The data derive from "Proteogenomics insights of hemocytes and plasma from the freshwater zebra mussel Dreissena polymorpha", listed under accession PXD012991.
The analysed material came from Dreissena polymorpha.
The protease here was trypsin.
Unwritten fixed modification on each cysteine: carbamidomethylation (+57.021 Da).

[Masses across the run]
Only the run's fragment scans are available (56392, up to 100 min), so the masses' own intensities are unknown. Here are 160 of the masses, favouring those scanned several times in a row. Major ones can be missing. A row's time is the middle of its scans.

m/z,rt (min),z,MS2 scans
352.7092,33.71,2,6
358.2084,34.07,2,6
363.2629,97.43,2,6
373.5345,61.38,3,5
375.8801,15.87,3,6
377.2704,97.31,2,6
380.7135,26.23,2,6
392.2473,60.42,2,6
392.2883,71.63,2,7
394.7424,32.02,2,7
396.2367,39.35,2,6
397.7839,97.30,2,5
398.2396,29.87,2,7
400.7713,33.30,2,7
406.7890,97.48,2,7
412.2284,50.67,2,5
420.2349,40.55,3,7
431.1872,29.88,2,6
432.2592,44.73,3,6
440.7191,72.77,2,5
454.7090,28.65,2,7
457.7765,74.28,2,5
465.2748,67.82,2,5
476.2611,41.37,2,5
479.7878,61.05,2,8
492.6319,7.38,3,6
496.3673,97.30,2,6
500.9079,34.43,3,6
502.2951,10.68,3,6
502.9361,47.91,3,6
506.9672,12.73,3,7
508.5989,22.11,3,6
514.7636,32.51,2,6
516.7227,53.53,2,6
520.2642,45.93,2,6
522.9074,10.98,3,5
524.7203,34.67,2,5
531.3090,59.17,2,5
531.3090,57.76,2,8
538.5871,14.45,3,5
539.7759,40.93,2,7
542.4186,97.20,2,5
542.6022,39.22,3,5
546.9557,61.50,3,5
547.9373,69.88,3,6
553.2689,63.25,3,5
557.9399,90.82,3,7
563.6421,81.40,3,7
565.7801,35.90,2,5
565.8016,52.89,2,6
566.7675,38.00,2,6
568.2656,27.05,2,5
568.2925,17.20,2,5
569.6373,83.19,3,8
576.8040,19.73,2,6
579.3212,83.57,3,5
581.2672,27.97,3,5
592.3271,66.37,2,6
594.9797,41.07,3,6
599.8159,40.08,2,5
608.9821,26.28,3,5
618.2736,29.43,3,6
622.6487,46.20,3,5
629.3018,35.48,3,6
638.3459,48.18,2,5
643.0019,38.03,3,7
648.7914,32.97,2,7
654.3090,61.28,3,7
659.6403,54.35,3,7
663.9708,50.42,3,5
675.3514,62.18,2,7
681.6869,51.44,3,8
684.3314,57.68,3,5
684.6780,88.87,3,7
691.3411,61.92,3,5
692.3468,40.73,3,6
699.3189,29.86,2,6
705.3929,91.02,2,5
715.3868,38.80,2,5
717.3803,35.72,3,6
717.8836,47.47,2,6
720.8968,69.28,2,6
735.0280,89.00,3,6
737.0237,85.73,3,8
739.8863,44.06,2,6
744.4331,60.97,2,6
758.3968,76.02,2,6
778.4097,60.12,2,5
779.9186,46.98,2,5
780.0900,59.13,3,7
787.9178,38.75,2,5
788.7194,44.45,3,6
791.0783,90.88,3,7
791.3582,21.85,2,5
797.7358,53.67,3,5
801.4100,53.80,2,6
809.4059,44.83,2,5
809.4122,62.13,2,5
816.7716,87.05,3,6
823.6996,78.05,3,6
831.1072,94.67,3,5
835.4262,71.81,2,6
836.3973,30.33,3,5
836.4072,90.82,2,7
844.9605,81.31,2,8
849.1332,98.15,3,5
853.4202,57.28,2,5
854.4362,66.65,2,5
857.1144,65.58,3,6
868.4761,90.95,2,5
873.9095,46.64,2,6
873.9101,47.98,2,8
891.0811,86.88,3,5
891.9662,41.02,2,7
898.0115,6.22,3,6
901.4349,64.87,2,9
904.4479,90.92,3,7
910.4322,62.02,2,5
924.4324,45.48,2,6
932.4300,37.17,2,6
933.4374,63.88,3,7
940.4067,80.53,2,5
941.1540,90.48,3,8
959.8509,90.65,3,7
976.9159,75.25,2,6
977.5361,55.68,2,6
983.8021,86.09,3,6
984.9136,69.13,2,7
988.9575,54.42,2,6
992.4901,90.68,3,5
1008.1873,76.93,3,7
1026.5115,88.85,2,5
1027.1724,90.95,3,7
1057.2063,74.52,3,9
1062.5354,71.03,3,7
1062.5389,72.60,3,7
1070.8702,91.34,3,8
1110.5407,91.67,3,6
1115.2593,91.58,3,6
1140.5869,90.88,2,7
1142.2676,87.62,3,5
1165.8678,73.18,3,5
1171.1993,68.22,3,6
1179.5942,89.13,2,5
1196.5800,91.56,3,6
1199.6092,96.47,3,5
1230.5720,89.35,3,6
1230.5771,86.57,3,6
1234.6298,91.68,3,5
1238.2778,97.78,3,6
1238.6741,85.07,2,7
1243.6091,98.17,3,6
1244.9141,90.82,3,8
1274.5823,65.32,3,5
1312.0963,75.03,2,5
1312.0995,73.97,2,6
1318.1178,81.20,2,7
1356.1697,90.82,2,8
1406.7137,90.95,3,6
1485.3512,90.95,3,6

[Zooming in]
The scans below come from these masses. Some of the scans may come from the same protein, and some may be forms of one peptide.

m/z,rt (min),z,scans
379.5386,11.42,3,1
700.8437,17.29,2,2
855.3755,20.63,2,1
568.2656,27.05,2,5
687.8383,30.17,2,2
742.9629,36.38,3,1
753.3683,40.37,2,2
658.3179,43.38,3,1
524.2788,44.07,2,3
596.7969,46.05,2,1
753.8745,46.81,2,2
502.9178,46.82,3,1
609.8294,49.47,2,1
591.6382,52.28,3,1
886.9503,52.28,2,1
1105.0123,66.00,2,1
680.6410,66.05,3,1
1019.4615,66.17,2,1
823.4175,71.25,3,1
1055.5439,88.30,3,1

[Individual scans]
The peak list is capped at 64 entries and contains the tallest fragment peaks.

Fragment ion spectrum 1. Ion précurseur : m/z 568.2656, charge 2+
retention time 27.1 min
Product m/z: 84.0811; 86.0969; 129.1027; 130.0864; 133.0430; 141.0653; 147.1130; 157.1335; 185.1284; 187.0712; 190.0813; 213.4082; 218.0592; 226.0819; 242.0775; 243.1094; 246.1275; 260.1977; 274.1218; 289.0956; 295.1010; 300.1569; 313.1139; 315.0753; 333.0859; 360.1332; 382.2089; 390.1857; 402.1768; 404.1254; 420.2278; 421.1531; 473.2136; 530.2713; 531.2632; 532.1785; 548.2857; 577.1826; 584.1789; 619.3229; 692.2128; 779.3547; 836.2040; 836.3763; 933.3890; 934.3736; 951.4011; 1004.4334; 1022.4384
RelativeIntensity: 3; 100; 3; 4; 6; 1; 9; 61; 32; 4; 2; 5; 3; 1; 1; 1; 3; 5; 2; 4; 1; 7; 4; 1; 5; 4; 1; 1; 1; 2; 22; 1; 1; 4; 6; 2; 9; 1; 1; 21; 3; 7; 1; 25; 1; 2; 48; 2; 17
Leading candidate: LADGCAQCLK
Certainty: confident
What each peak is: 84.0811: K-NH3 immonium; 86.0969: L/I immonium; 129.1027: y1-H2O; 130.0864: y1-NH3; 133.0430: C(cam) immonium; 147.1130: y1; 157.1335: a2; 185.1284: b2; 187.0712: internal AD; 218.0592: internal GC; 246.1275: internal CL-CO; 260.1977: y2; 274.1218: internal CL; 289.0956: internal QC; 300.1569: b3; 333.0859: internal DGC; 360.1332: internal CAQ; 390.1857: y6(2+); 404.1254: internal ADGC; 420.2278: y3; 531.2632: y4-NH3; 548.2857: y4; 619.3229: y5; 779.3547: y6; 836.3763: y7; 933.3890: y8-H2O; 934.3736: y8-NH3; 951.4011: y8; 1004.4334: y9-H2O; 1022.4384: y9

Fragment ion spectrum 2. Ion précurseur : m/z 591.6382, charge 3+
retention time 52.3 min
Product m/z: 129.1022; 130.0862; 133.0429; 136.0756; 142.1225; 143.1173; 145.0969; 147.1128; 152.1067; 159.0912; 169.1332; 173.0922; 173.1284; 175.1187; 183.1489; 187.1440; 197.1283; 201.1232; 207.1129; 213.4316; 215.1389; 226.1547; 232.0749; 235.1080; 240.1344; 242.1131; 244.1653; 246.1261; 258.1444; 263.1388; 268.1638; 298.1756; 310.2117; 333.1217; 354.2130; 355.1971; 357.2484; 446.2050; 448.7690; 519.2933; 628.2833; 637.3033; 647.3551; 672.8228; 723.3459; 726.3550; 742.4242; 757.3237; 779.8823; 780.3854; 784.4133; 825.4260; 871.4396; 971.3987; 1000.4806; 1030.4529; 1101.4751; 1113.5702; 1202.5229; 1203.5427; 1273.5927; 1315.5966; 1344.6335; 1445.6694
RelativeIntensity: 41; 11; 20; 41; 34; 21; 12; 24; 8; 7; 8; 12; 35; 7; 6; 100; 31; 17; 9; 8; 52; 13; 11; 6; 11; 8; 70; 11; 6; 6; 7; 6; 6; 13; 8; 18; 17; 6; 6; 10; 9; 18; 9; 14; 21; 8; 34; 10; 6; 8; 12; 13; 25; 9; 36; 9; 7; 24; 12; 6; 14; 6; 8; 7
Leading candidate: ITITACIESHQFQPK
Certainty: confident
What each peak is: 129.1022: y1-H2O; 130.0862: y1-NH3; 133.0429: C(cam) immonium; 145.0969: internal TA-CO; 147.1128: y1; 173.0922: internal TA; 187.1440: a2; 197.1283: b2-H2O; 215.1389: b2; 226.1547: y2-H2O; 232.0749: internal AC; 244.1653: y2; 310.2117: b3-H2O; 333.1217: internal TAC; 354.2130: y3-H2O; 355.1971: y3-NH3; 446.2050: internal ITAC; 519.2933: y4; 637.3033: y10(2+); 647.3551: y5; 672.8228: y11(2+); 723.3459: y12(2+); 779.8823: y13(2+); 780.3854: y13(2+) M+1; 784.4133: y6; 871.4396: y7; 1000.4806: y8; 1113.5702: y9; 1273.5927: y10; 1344.6335: y11; 1445.6694: y12

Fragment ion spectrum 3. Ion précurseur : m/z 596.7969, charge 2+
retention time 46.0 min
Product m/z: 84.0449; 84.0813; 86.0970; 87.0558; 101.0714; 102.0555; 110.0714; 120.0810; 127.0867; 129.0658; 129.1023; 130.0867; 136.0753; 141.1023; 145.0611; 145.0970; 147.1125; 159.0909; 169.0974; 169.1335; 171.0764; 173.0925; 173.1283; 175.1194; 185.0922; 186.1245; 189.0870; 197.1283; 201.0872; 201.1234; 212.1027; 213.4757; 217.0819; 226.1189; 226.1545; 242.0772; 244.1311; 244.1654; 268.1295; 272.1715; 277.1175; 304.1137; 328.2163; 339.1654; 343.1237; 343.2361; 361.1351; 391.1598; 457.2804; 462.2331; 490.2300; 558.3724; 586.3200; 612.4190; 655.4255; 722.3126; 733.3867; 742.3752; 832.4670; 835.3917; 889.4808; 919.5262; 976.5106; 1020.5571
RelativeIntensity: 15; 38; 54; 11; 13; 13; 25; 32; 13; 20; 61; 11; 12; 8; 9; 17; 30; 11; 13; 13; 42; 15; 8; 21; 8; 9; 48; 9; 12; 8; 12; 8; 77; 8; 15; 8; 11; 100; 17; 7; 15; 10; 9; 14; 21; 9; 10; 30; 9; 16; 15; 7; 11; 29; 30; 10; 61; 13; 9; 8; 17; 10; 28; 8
Leading candidate: TDKDANK[Carbamyl]TEK
Certainty: doubtful
Alternative assignments: ESMSNVTTVPK [doubtful]
What each peak is (best match): 84.0449: E-H2O immonium; 84.0813: K-NH3 immonium; 87.0558: N immonium; 102.0555: E immonium; 129.1023: y1-H2O; 130.0867: y1-NH3; 147.1125: y1; 189.0870: a2; 217.0819: b2; 733.3867: y6; 976.5106: y8

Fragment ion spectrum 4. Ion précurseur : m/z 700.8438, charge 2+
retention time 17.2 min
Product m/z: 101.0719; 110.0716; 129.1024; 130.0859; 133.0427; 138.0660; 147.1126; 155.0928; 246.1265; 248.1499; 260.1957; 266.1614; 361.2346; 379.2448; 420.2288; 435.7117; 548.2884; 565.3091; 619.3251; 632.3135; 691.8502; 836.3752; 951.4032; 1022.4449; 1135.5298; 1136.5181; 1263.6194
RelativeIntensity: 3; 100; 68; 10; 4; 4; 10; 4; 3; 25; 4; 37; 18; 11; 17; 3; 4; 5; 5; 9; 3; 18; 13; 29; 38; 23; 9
Against scan 1, this peptide measures about 265.16 Da heavier. Shared peaks include that scan's y1, y2, y3, y4, y5, y7, y8 and y9. Moved by the same mass: that scan's b3 to 565.3091 (b5 here).
Leading candidate: HKLADGCAQCLK
Certainty: confident
What each peak is: 101.0719: Q immonium; 110.0716: H immonium; 129.1024: y1-H2O; 130.0859: y1-NH3; 133.0427: C(cam) immonium; 147.1126: y1; 248.1499: b2-H2O; 260.1957: y2; 266.1614: b2; 361.2346: b3-H2O; 379.2448: b3; 420.2288: y3; 548.2884: y4; 565.3091: b5; 619.3251: y5; 632.3135: y11(2+); 836.3752: y7; 951.4032: y8; 1022.4449: y9; 1135.5298: y10; 1263.6194: y11

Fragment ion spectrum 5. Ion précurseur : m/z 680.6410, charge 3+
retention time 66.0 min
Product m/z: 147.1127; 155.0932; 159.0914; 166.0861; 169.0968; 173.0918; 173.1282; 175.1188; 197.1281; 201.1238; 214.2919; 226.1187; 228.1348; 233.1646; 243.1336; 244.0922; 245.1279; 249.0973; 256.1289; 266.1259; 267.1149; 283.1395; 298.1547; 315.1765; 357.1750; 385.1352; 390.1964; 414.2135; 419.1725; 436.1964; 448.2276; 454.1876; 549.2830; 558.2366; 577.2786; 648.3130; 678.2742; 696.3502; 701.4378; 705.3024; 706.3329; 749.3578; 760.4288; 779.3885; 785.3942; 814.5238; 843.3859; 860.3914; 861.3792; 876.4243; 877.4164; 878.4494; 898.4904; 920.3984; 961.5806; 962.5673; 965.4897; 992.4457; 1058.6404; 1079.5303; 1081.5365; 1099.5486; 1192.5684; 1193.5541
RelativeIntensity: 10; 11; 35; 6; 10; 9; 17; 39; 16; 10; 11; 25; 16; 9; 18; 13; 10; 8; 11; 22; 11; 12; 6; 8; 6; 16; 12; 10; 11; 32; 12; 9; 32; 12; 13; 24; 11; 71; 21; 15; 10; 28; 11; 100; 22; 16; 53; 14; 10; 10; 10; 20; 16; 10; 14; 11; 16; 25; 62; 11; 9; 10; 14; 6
Leading candidate: EASDFQPASIDQTAESWR via the M+2 peak
Certainty: leaning
Alternative assignments: EASDFQ[Deamidated]PASIDQTAESWR via the M+1 peak [doubtful]
What each peak is (best match): 159.0914: W immonium; 173.0918: a2; 175.1188: y1; 256.1289: internal PAS; 357.1750: internal IDQ; 385.1352: b4-H2O; 448.2276: y3; 577.2786: y4; 648.3130: y5; 678.2742: b6; 749.3578: y6; 860.3914: y7-NH3; 877.4164: y7; 992.4457: y8; 1192.5684: y10

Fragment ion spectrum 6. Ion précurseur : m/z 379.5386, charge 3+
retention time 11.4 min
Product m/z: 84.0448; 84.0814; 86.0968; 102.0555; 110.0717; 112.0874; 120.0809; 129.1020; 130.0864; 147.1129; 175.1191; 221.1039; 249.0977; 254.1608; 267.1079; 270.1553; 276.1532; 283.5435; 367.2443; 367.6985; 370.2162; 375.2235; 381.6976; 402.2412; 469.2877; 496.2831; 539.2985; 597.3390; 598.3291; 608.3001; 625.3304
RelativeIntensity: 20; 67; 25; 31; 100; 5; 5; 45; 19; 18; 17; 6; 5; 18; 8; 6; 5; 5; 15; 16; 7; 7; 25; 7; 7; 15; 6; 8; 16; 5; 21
Leading candidate: RPIEEHVEK
Certainty: confident
What each peak is: 84.0448: E-H2O immonium; 84.0814: K-NH3 immonium; 86.0968: L/I immonium; 102.0555: E immonium; 110.0717: H immonium; 112.0874: R-NH3 immonium; 129.1020: y1-H2O; 130.0864: y1-NH3; 147.1129: y1; 175.1191: b3-H2O(2+); 249.0977: internal EH-H2O; 254.1608: b2; 267.1079: internal EH; 276.1532: y2; 367.2443: b3; 375.2235: y3; 381.6976: b6(2+); 496.2831: b4; 597.3390: a5; 608.3001: b5-NH3; 625.3304: b5

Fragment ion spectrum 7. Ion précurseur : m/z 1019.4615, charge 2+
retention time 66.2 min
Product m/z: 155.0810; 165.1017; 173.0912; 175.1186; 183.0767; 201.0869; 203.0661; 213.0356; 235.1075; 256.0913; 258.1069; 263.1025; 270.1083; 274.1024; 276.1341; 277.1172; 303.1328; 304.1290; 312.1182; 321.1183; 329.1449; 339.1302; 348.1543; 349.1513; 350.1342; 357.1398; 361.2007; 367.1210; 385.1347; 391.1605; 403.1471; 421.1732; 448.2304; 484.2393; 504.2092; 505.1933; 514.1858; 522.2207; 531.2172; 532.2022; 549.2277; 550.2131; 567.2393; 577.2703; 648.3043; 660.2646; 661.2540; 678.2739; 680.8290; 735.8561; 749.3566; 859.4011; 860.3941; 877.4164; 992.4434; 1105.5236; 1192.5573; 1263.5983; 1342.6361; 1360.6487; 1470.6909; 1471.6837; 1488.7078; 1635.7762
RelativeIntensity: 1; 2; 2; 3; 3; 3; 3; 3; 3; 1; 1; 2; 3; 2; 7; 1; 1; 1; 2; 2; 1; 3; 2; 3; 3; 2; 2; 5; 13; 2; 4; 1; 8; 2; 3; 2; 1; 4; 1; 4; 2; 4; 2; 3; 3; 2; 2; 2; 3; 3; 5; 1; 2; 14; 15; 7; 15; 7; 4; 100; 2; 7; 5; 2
Leading candidate: EASDFQPASIDQTAESWR
Certainty: confident
What each peak is: 173.0912: a2; 175.1186: y1; 183.0767: b2-H2O; 201.0869: b2; 203.0661: internal SD; 235.1075: internal DF-CO; 256.0913: internal ASD-H2O; 263.1025: internal DF; 270.1083: b3-H2O; 274.1024: internal ASD; 276.1341: internal FQ; 350.1342: internal SDF; 361.2007: y2; 385.1347: b4-H2O; 391.1605: internal DFQ; 403.1471: b4; 421.1732: internal ASDF; 448.2304: y3; 484.2393: internal PASID; 522.2207: a5; 532.2022: b5-H2O; 550.2131: b5; 577.2703: y4; 648.3043: y5; 660.2646: b6-H2O; 678.2739: b6; 680.8290: y12(2+); 735.8561: y13-H2O(2+); 749.3566: y6; 859.4011: y7-H2O; 860.3941: y7-NH3; 877.4164: y7; 992.4434: y8; 1105.5236: y9; 1192.5573: y10; 1263.5983: y11; 1342.6361: y12-H2O; 1360.6487: y12; 1470.6909: y13-H2O; 1471.6837: y13-NH3; 1488.7078: y13; 1635.7762: y14

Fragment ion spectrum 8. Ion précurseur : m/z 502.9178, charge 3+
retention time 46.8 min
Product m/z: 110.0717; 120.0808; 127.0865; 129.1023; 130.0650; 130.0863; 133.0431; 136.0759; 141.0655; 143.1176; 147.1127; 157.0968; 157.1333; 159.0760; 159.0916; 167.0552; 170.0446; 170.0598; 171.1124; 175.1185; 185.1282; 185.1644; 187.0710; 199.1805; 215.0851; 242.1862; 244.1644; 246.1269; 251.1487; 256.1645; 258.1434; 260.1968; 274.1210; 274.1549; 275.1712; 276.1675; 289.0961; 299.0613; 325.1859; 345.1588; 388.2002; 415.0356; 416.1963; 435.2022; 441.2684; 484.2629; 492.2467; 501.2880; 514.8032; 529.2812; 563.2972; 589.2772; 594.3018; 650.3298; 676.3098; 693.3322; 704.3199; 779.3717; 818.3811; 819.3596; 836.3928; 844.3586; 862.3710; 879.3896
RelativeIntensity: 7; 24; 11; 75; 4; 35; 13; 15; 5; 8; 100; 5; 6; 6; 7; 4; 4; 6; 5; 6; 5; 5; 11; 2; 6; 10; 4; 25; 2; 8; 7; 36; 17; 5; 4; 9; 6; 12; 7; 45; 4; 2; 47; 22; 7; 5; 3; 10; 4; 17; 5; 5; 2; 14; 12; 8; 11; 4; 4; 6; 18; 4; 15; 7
Leading candidate: no peptide assigned

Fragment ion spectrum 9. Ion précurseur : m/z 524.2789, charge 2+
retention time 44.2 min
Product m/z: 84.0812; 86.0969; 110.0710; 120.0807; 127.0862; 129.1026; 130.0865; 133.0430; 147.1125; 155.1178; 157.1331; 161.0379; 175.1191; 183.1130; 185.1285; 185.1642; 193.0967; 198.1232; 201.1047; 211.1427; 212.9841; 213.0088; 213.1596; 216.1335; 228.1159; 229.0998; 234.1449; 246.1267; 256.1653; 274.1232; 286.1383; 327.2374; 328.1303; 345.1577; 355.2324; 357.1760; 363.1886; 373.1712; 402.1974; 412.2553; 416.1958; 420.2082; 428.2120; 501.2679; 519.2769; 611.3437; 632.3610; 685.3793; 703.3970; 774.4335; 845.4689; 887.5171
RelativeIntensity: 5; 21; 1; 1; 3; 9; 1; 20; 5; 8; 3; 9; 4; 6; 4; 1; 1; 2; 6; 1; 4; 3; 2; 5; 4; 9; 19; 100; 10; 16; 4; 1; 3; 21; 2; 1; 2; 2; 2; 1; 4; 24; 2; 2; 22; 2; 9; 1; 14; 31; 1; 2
Leading candidate: CLAAIVGESK
Certainty: confident
What each peak is: 84.0812: K-NH3 immonium; 86.0969: L/I immonium; 129.1026: y1-H2O; 130.0865: y1-NH3; 133.0430: a1; 147.1125: y1; 157.1331: internal LA-CO; 185.1285: internal LA; 185.1642: internal IV-CO; 213.1596: internal IV; 216.1335: y2-H2O; 234.1449: y2; 246.1267: a2; 256.1653: internal LAA; 274.1232: b2; 286.1383: internal VGE; 345.1577: b3; 355.2324: internal AAIV; 363.1886: y3; 373.1712: internal VGES; 402.1974: y4-H2O; 416.1958: b4; 420.2082: y4; 501.2679: y5-H2O; 519.2769: y5; 632.3610: y6; 703.3970: y7; 774.4335: y8; 887.5171: y9

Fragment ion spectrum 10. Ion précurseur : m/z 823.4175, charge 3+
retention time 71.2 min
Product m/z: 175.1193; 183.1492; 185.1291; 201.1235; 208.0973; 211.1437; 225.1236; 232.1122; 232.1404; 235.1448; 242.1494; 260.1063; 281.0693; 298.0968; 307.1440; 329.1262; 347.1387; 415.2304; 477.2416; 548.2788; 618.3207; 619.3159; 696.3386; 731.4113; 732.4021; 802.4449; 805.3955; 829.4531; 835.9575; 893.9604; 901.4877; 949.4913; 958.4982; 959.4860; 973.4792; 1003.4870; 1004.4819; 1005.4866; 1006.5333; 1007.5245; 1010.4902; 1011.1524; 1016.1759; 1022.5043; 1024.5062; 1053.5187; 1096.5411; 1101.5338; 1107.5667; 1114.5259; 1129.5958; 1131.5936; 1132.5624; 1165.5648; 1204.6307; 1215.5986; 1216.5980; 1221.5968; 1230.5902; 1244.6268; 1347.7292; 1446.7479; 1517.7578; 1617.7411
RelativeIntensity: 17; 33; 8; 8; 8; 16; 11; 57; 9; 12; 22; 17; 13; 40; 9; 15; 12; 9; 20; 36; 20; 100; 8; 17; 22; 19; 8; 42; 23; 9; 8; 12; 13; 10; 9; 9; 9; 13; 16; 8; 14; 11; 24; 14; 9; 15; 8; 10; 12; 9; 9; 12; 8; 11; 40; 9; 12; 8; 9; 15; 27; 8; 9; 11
Leading candidate: CVSIFTDKANQPTGFALGSIEGR
Certainty: fairly confident
What each peak is: 175.1193: y1; 232.1122: a2; 232.1404: y2; 242.1494: internal ALG; 260.1063: b2; 329.1262: b3-H2O; 347.1387: b3; 618.3207: y6; 731.4113: y7; 802.4449: y8; 1004.4819: b9-H2O; 1005.4866: b9-NH3; 1006.5333: y10; 1022.5043: b9; 1096.5411: y21-NH3(2+); 1107.5667: y11; 1204.6307: y12; 1446.7479: y14; 1517.7578: y15

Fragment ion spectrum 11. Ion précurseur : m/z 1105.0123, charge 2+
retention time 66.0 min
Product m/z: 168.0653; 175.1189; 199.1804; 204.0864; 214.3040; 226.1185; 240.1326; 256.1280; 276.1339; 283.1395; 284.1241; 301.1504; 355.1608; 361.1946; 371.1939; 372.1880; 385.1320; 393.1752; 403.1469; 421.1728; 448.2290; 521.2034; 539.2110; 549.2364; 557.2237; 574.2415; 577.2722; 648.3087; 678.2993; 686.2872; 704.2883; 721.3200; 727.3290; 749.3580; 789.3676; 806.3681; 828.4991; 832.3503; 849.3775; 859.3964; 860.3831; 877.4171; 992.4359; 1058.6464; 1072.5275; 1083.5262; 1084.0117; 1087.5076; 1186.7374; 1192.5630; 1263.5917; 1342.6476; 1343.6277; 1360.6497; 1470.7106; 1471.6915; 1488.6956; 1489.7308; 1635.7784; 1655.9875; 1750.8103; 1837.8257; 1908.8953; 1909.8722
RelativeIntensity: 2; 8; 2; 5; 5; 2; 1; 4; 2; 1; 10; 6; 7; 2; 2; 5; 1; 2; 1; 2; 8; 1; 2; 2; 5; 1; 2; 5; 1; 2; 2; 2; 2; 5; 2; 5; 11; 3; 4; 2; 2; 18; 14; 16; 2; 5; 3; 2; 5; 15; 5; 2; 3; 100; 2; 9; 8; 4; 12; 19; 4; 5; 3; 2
Relative to scan 7, this peptide measures about 171.10 Da heavier. Recurring here: scan 7's y6, y7, y8, y10, y11, y12, y13 and y14. Shifted by that mass: scan 7's b2 to 372.1880 (b3 here), b4 to 574.2415 (b5 here), b5 to 721.3200 (b6 here), b6 to 849.3775 (b7 here).
Leading candidate: [Carbamyl]-KEASDFQPASIDQTAESWR
Certainty: leaning
Alternative assignments: K[Carbamyl]EASDFQPASIDQTAESWR [doubtful]
What each peak is (best match): 175.1189: y1; 226.1185: internal QP; 256.1280: internal PAS; 276.1339: internal FQ; 283.1395: b2-H2O; 284.1241: b2-NH3; 301.1504: b2; 355.1608: b3-NH3; 361.1946: y2; 372.1880: b3; 403.1469: internal EASD; 421.1728: internal ASDF; 448.2290: y3; 557.2237: b5-NH3; 574.2415: b5; 577.2722: y4; 648.3087: y5; 704.2883: b6-NH3; 721.3200: b6; 749.3580: y6; 832.3503: b7-NH3; 849.3775: b7; 859.3964: y7-H2O; 860.3831: y7-NH3; 877.4171: y7; 992.4359: y8; 1087.5076: y9-H2O; 1192.5630: y10; 1263.5917: y11; 1342.6476: y12-H2O; 1343.6277: y12-NH3; 1360.6497: y12; 1470.7106: y13-H2O; 1471.6915: y13-NH3; 1488.6956: y13; 1635.7784: y14; 1750.8103: y15; 1837.8257: y16; 1908.8953: y17

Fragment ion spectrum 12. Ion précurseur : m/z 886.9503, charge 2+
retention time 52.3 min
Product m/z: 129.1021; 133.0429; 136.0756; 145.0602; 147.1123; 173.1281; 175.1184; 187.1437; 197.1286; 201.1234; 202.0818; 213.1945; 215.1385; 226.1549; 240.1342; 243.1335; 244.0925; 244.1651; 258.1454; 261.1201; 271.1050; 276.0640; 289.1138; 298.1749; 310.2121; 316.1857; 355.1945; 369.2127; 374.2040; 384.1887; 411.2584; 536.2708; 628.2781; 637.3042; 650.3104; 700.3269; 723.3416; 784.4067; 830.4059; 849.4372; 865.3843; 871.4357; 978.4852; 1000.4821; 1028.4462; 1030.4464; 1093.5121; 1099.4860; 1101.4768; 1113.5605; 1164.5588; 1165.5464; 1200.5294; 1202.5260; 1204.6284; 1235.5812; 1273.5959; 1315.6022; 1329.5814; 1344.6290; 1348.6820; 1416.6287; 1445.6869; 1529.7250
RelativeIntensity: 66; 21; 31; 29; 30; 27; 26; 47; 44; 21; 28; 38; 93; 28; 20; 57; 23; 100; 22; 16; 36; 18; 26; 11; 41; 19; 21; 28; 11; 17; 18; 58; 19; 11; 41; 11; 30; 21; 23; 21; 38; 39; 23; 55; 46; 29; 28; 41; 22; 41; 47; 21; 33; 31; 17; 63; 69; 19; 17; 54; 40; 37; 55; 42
The same neutral mass as scan 2, at another charge and at about the same time. Shared peaks include that scan's y7, y8, y9, y10, y10(2+), y11, y12 and y12(2+).
Leading candidate: ITITACIESHQFQPK
Certainty: confident
What each peak is: 129.1021: y1-H2O; 133.0429: C(cam) immonium; 147.1123: y1; 187.1437: a2; 197.1286: b2-H2O; 215.1385: b2; 226.1549: y2-H2O; 244.1651: y2; 298.1749: internal TIT-H2O; 310.2121: b3-H2O; 316.1857: internal TIT; 355.1945: y3-NH3; 411.2584: b4-H2O; 637.3042: y10(2+); 723.3416: y12(2+); 784.4067: y6; 830.4059: y14(2+); 871.4357: y7; 1000.4821: y8; 1113.5605: y9; 1273.5959: y10; 1344.6290: y11; 1445.6869: y12; 1529.7250: b13
Another precursor seems to contribute: SGGSLNEEM[Oxidation]CDIIAADEAKNPYEK (3+), giving 145.0602: b2; 202.0818: b3; 289.1138: b4; 536.2708: y4; 650.3104: y5; 849.4372: y7; 978.4852: y8; 1093.5121: y9; 1235.5812: y11

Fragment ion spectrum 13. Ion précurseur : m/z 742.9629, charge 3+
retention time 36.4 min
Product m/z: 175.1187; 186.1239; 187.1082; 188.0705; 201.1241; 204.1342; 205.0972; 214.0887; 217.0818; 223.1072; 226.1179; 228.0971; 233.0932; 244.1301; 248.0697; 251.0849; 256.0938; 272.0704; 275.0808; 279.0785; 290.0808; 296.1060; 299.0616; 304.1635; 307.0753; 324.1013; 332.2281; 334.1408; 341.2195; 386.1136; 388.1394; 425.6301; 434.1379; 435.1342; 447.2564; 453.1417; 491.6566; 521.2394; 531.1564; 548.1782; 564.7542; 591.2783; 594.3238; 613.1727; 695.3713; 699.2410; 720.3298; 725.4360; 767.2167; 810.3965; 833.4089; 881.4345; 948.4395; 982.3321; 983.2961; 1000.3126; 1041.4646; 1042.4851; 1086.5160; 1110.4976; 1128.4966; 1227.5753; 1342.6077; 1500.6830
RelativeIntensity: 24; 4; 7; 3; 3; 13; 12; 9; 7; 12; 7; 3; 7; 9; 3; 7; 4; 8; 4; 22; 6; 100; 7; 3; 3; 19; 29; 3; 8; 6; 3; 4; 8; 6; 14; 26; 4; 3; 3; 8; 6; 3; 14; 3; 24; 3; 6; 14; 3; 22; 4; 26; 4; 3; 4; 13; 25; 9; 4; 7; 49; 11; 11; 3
Leading candidate: CYECNGTDVSCADTFDKGK
Certainty: confident
What each peak is: 186.1239: y2-H2O; 187.1082: y2-NH3; 204.1342: y2; 217.0818: internal TD; 244.1301: internal DK; 248.0697: internal SC; 272.0704: internal EC-H2O; 275.0808: internal CN; 290.0808: internal EC; 296.1060: a2; 324.1013: b2; 332.2281: y3; 435.1342: b3-H2O; 447.2564: y4; 453.1417: b3; 521.2394: y9(2+); 564.7542: y10(2+); 594.3238: y5; 613.1727: b4; 695.3713: y6; 767.2167: b6-NH3; 810.3965: y7; 881.4345: y8; 983.2961: b8-NH3; 1000.3126: b8; 1041.4646: y9; 1110.4976: y10-H2O; 1128.4966: y10; 1227.5753: y11; 1342.6077: y12

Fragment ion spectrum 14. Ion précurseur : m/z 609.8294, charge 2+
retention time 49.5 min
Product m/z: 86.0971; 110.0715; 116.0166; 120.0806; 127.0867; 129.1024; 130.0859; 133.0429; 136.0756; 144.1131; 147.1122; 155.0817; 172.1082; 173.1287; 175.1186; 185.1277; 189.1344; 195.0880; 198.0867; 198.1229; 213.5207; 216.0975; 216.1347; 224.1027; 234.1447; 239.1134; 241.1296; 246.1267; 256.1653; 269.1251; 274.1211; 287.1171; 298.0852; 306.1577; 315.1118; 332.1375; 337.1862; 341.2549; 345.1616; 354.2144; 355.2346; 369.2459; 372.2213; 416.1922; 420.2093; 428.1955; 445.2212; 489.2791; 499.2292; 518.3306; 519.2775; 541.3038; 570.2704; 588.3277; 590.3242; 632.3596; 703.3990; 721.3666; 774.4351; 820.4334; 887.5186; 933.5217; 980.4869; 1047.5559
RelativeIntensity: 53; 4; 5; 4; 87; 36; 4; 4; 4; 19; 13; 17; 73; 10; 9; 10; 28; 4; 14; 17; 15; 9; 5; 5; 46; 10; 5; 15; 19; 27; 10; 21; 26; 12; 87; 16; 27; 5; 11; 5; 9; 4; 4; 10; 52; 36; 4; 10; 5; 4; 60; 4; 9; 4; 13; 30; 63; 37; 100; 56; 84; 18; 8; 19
Compared with scan 9, the neutral mass is about 171.10 Da heavier. Shared peaks include that scan's y1, y2, y4, y5, y6, y7, y8 and y9. Moved by the same mass: that scan's b2 to 445.2212 (b3 here).
Leading candidate: K[Carbamyl]CLAAIVGESK
Certainty: leaning
Alternative assignments: [Carbamyl]-KCLAAIVGESK [doubtful]
What each peak is (best match): 86.0971: L/I immonium; 129.1024: y1-H2O; 130.0859: y1-NH3; 133.0429: C(cam) immonium; 144.1131: a1; 147.1122: y1; 185.1277: internal LA; 216.1347: y2-H2O; 234.1447: y2; 246.1267: internal CL-CO; 256.1653: internal LAA; 274.1211: internal CL; 315.1118: b2-NH3; 332.1375: b2; 345.1616: internal CLA; 355.2346: internal AAIV; 420.2093: y4; 428.1955: b3-NH3; 445.2212: b3; 499.2292: b4-NH3; 519.2775: y5; 570.2704: b5-NH3; 632.3596: y6; 703.3990: y7; 774.4351: y8; 887.5186: y9; 1047.5559: y10

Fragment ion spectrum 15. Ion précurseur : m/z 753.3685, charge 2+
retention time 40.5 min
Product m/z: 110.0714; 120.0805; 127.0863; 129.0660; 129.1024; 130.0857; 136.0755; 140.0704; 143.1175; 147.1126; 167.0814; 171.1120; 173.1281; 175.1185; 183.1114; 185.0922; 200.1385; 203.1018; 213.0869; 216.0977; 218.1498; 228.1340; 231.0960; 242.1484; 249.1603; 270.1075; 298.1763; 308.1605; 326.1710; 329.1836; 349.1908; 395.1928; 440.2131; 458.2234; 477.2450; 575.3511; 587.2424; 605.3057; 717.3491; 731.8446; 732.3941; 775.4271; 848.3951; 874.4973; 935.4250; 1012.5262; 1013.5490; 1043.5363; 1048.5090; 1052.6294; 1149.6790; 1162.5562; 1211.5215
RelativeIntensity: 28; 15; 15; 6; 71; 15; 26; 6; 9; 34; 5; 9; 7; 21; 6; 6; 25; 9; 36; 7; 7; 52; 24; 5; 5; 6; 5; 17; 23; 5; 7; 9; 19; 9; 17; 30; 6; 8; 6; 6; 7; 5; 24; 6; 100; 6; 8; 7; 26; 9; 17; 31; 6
Leading candidate: ETINISNEQQMAK
Certainty: confident
What each peak is: 129.1024: y1-H2O; 130.0857: y1-NH3; 147.1126: y1; 200.1385: y2-H2O; 203.1018: a2; 213.0869: b2-H2O; 218.1498: y2; 228.1340: internal IN; 231.0960: b2; 326.1710: b3-H2O; 329.1836: internal TIN; 349.1908: y3; 440.2131: b4-H2O; 458.2234: b4; 477.2450: y4; 605.3057: y5; 848.3951: y7; 935.4250: y8; 1048.5090: y9; 1162.5562: y10

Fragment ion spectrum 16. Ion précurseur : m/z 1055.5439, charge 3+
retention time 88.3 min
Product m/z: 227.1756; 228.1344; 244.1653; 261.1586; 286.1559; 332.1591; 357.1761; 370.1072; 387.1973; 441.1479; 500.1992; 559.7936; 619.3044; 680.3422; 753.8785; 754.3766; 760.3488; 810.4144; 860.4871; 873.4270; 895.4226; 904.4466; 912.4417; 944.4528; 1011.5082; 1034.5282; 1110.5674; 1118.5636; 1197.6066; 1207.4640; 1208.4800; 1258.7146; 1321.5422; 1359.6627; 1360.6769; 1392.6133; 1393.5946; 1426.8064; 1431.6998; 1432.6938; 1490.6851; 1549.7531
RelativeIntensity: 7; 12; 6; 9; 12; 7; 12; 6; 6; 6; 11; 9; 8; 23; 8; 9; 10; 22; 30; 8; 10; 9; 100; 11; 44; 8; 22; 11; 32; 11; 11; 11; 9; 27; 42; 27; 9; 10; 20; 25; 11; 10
Leading candidate: EVQVYKIPSEADFLIAYSVVPGYFSWR via the M+1 peak
Certainty: fairly confident
What each peak is: 227.1756: internal LI; 228.1344: internal VQ; 261.1586: internal FL; 357.1761: b3; 500.1992: internal PSEAD; 619.3044: b5; 680.3422: b12(2+); 753.8785: b13(2+); 754.3766: b13(2+) M+1; 810.4144: b14(2+); 860.4871: b7; 895.4226: y7-NH3; 912.4417: y7; 1011.5082: y8; 1110.5674: y9; 1197.6066: y10; 1359.6627: b12; 1360.6769: y11; 1431.6998: y12; 1432.6938: y12 M+1

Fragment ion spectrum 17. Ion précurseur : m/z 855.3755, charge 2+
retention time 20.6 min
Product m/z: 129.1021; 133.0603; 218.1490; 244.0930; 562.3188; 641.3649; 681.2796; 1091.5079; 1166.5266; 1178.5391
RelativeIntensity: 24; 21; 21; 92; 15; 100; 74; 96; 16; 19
Leading candidate: DQTDASPMEGDKTDAK via the M+1 peak
Certainty: fairly confident
What each peak is: 129.1021: y1-H2O; 218.1490: y2; 244.0930: b2; 562.3188: y5; 1091.5079: y10; 1178.5391: y11

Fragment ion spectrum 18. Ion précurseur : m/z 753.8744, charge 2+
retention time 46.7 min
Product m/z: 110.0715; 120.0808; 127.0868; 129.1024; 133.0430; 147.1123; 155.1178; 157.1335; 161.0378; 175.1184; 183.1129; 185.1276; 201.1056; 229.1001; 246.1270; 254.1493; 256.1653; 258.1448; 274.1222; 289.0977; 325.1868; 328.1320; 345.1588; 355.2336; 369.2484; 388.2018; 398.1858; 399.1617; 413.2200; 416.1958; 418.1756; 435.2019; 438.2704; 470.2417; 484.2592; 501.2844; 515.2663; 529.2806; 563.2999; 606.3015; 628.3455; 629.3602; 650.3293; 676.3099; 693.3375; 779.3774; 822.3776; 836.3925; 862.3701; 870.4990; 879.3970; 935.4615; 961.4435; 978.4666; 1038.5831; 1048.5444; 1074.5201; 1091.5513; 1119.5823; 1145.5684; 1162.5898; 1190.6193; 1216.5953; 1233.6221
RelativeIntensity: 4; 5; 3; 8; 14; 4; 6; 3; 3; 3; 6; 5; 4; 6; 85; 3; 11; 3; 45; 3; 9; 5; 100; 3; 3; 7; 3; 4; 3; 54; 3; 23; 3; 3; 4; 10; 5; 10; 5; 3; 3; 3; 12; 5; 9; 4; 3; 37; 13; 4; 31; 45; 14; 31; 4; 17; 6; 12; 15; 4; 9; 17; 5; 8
Against scan 9, the neutral mass is about 459.19 Da heavier. Shared peaks include that scan's b2, b3, b4 and y1. Shifted by that mass: scan 9's y2 to 693.3375 (y5 here), y3 to 822.3776 (y6 here), y4 to 879.3970 (y7 here), y5 to 978.4666 (y8 here), y6 to 1091.5513 (y9 here).
Leading candidate: CLAAIVGESK[Carbamyl]CQK
Certainty: fairly confident
What each peak is: 129.1024: y1-H2O; 133.0430: a1; 147.1123: y1; 157.1335: internal LA-CO; 185.1276: internal LA; 246.1270: a2; 256.1653: internal LAA; 258.1448: y2-NH3; 274.1222: b2; 289.0977: internal CQ; 345.1588: b3; 355.2336: internal AAIV; 369.2484: internal LAAI; 388.2018: a4; 398.1858: b4-H2O; 416.1958: b4; 418.1756: y3-NH3; 435.2019: y3; 501.2844: a5; 529.2806: b5; 606.3015: y4; 628.3455: b6; 676.3099: y5-NH3; 693.3375: y5; 822.3776: y6; 862.3701: y7-NH3; 879.3970: y7; 961.4435: y8-NH3; 978.4666: y8; 1074.5201: y9-NH3; 1091.5513: y9; 1145.5684: y10-NH3; 1162.5898: y10; 1216.5953: y11-NH3; 1233.6221: y11

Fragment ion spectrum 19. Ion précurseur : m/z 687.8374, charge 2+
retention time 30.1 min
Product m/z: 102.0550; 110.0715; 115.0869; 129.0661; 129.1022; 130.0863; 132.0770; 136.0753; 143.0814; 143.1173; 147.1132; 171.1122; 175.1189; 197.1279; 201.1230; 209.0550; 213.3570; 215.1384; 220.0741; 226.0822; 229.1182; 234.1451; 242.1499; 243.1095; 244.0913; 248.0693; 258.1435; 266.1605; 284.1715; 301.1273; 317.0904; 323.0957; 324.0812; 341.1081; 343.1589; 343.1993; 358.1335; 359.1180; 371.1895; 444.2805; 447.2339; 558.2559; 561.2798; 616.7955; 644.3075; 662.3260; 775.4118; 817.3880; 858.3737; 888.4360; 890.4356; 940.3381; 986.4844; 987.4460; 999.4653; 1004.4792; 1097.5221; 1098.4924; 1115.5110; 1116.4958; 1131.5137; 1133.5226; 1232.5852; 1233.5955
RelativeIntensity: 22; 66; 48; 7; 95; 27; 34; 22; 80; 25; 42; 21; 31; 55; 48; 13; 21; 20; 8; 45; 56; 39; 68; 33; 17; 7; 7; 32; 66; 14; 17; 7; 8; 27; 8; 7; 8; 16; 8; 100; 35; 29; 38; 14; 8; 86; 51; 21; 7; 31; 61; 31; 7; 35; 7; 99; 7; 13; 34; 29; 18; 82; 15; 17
Leading candidate: AAVENDLTNYHK
Certainty: confident
What each peak is: 102.0550: E immonium; 110.0715: H immonium; 115.0869: a2; 129.1022: y1-H2O; 130.0863: y1-NH3; 136.0753: Y immonium; 143.0814: b2; 143.1173: internal AV-CO; 147.1132: y1; 171.1122: internal AV; 197.1279: internal LT-H2O; 201.1230: internal VE-CO; 215.1384: internal LT; 226.0822: internal EN-H2O; 229.1182: internal VE; 242.1499: b3; 244.0913: internal EN; 266.1605: y2-H2O; 284.1715: y2; 301.1273: internal YH; 341.1081: internal END-H2O; 343.1589: internal VEN; 343.1993: a4; 359.1180: internal END; 371.1895: b4; 447.2339: y3; 558.2559: y9-H2O(2+); 561.2798: y4; 616.7955: y10(2+); 644.3075: y5-H2O; 662.3260: y5; 775.4118: y6; 890.4356: y7; 987.4460: y8-NH3; 1004.4792: y8; 1115.5110: y9-H2O; 1116.4958: y9-NH3; 1133.5226: y9; 1232.5852: y10; 1233.5955: y10 M+1
Another precursor seems to contribute: NQDQAEEDPLSK (2+), giving 234.1451: y2; 243.1095: b2; 358.1335: b3; 444.2805: y4; 817.3880: y7; 888.4360: y8; 1131.5137: y10

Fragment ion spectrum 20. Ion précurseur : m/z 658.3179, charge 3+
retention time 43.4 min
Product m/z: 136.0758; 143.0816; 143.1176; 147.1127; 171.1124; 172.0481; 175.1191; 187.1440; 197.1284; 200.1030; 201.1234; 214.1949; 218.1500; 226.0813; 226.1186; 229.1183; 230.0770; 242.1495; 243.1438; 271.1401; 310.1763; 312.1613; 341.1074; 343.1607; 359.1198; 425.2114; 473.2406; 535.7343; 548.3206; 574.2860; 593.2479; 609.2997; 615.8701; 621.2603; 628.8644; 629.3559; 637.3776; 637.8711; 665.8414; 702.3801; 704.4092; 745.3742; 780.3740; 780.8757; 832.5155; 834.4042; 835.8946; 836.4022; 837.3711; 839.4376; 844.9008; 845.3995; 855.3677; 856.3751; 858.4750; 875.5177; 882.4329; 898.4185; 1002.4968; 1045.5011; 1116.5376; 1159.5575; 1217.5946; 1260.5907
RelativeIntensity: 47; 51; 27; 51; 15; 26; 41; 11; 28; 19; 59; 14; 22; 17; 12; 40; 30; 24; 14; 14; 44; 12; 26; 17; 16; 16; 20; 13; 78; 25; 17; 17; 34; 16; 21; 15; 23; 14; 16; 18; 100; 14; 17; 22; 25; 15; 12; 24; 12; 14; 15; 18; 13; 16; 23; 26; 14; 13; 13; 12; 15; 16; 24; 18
Leading candidate: none found

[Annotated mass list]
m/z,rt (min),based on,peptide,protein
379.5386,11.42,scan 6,RPIEEHVEK,Nostrin (A0A9D4C4D1)
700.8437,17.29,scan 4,HKLADGCAQCLK,Protein sleepless (A0A9D4EVI0)
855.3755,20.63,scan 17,DQTDASPMEGDKTDAK via the M+1 peak,Caspase-3 (A0A9D4LRI7)
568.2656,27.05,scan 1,LADGCAQCLK,Protein sleepless (A0A9D4EVI0)
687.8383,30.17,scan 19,AAVENDLTNYHK,F-actin-capping protein subunit alpha (A0A9D4GM09)
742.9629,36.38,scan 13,CYECNGTDVSCADTFDKGK,Protein sleepless (A0A9D4EVI0)
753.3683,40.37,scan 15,ETINISNEQQMAK,F-actin-capping protein subunit alpha (A0A9D4GM09)
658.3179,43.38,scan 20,unlabelled,-
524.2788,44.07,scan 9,CLAAIVGESK,Protein sleepless (A0A9D4EVI0)
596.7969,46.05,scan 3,TDKDANK[Carbamyl]TEK (only a guess),"Nostrin (A0A9D4C4D1), if the peptide is right"
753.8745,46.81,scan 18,CLAAIVGESK[Carbamyl]CQK,Protein sleepless (A0A9D4EVI0)
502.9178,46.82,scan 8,unlabelled,-
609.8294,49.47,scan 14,K[Carbamyl]CLAAIVGESK (site uncertain),Protein sleepless (A0A9D4EVI0)
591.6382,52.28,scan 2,ITITACIESHQFQPK,F-actin-capping protein subunit alpha (A0A9D4GM09)
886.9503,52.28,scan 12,ITITACIESHQFQPK,F-actin-capping protein subunit alpha (A0A9D4GM09)
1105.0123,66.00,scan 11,[Carbamyl]-KEASDFQPASIDQTAESWR (site uncertain),F-actin-capping protein subunit alpha (A0A9D4GM09)
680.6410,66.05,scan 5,EASDFQPASIDQTAESWR via the M+2 peak (uncertain),F-actin-capping protein subunit alpha (A0A9D4GM09)
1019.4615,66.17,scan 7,EASDFQPASIDQTAESWR,F-actin-capping protein subunit alpha (A0A9D4GM09)
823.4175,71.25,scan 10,CVSIFTDKANQPTGFALGSIEGR,mRNA export factor (A0A9D4CSB4)
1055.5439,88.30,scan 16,EVQVYKIPSEADFLIAYSVVPGYFSWR via the M+1 peak,Caspase-3 (A0A9D4LRI7)

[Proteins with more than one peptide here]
- Scans 1, 4, 9, 13, 14 and 18: 6 peptides of Protein sleepless (DPMN_165756, A0A9D4EVI0). These scans cover residues 25-55 and 69-82 of its 124 residues.
- Scans 2, 5, 7, 11, 12, 15 and 19: 5 peptides of F-actin-capping protein subunit alpha (DPMN_121042, A0A9D4GM09). These scans cover residues 100-130, 149-163 and 213-225 of its 288 residues.
- Scans 16 and 17: 2 peptides of Caspase-3 (DPMN_026363, A0A9D4LRI7). These scans cover residues 5-20 and 211-237 of its 310 residues.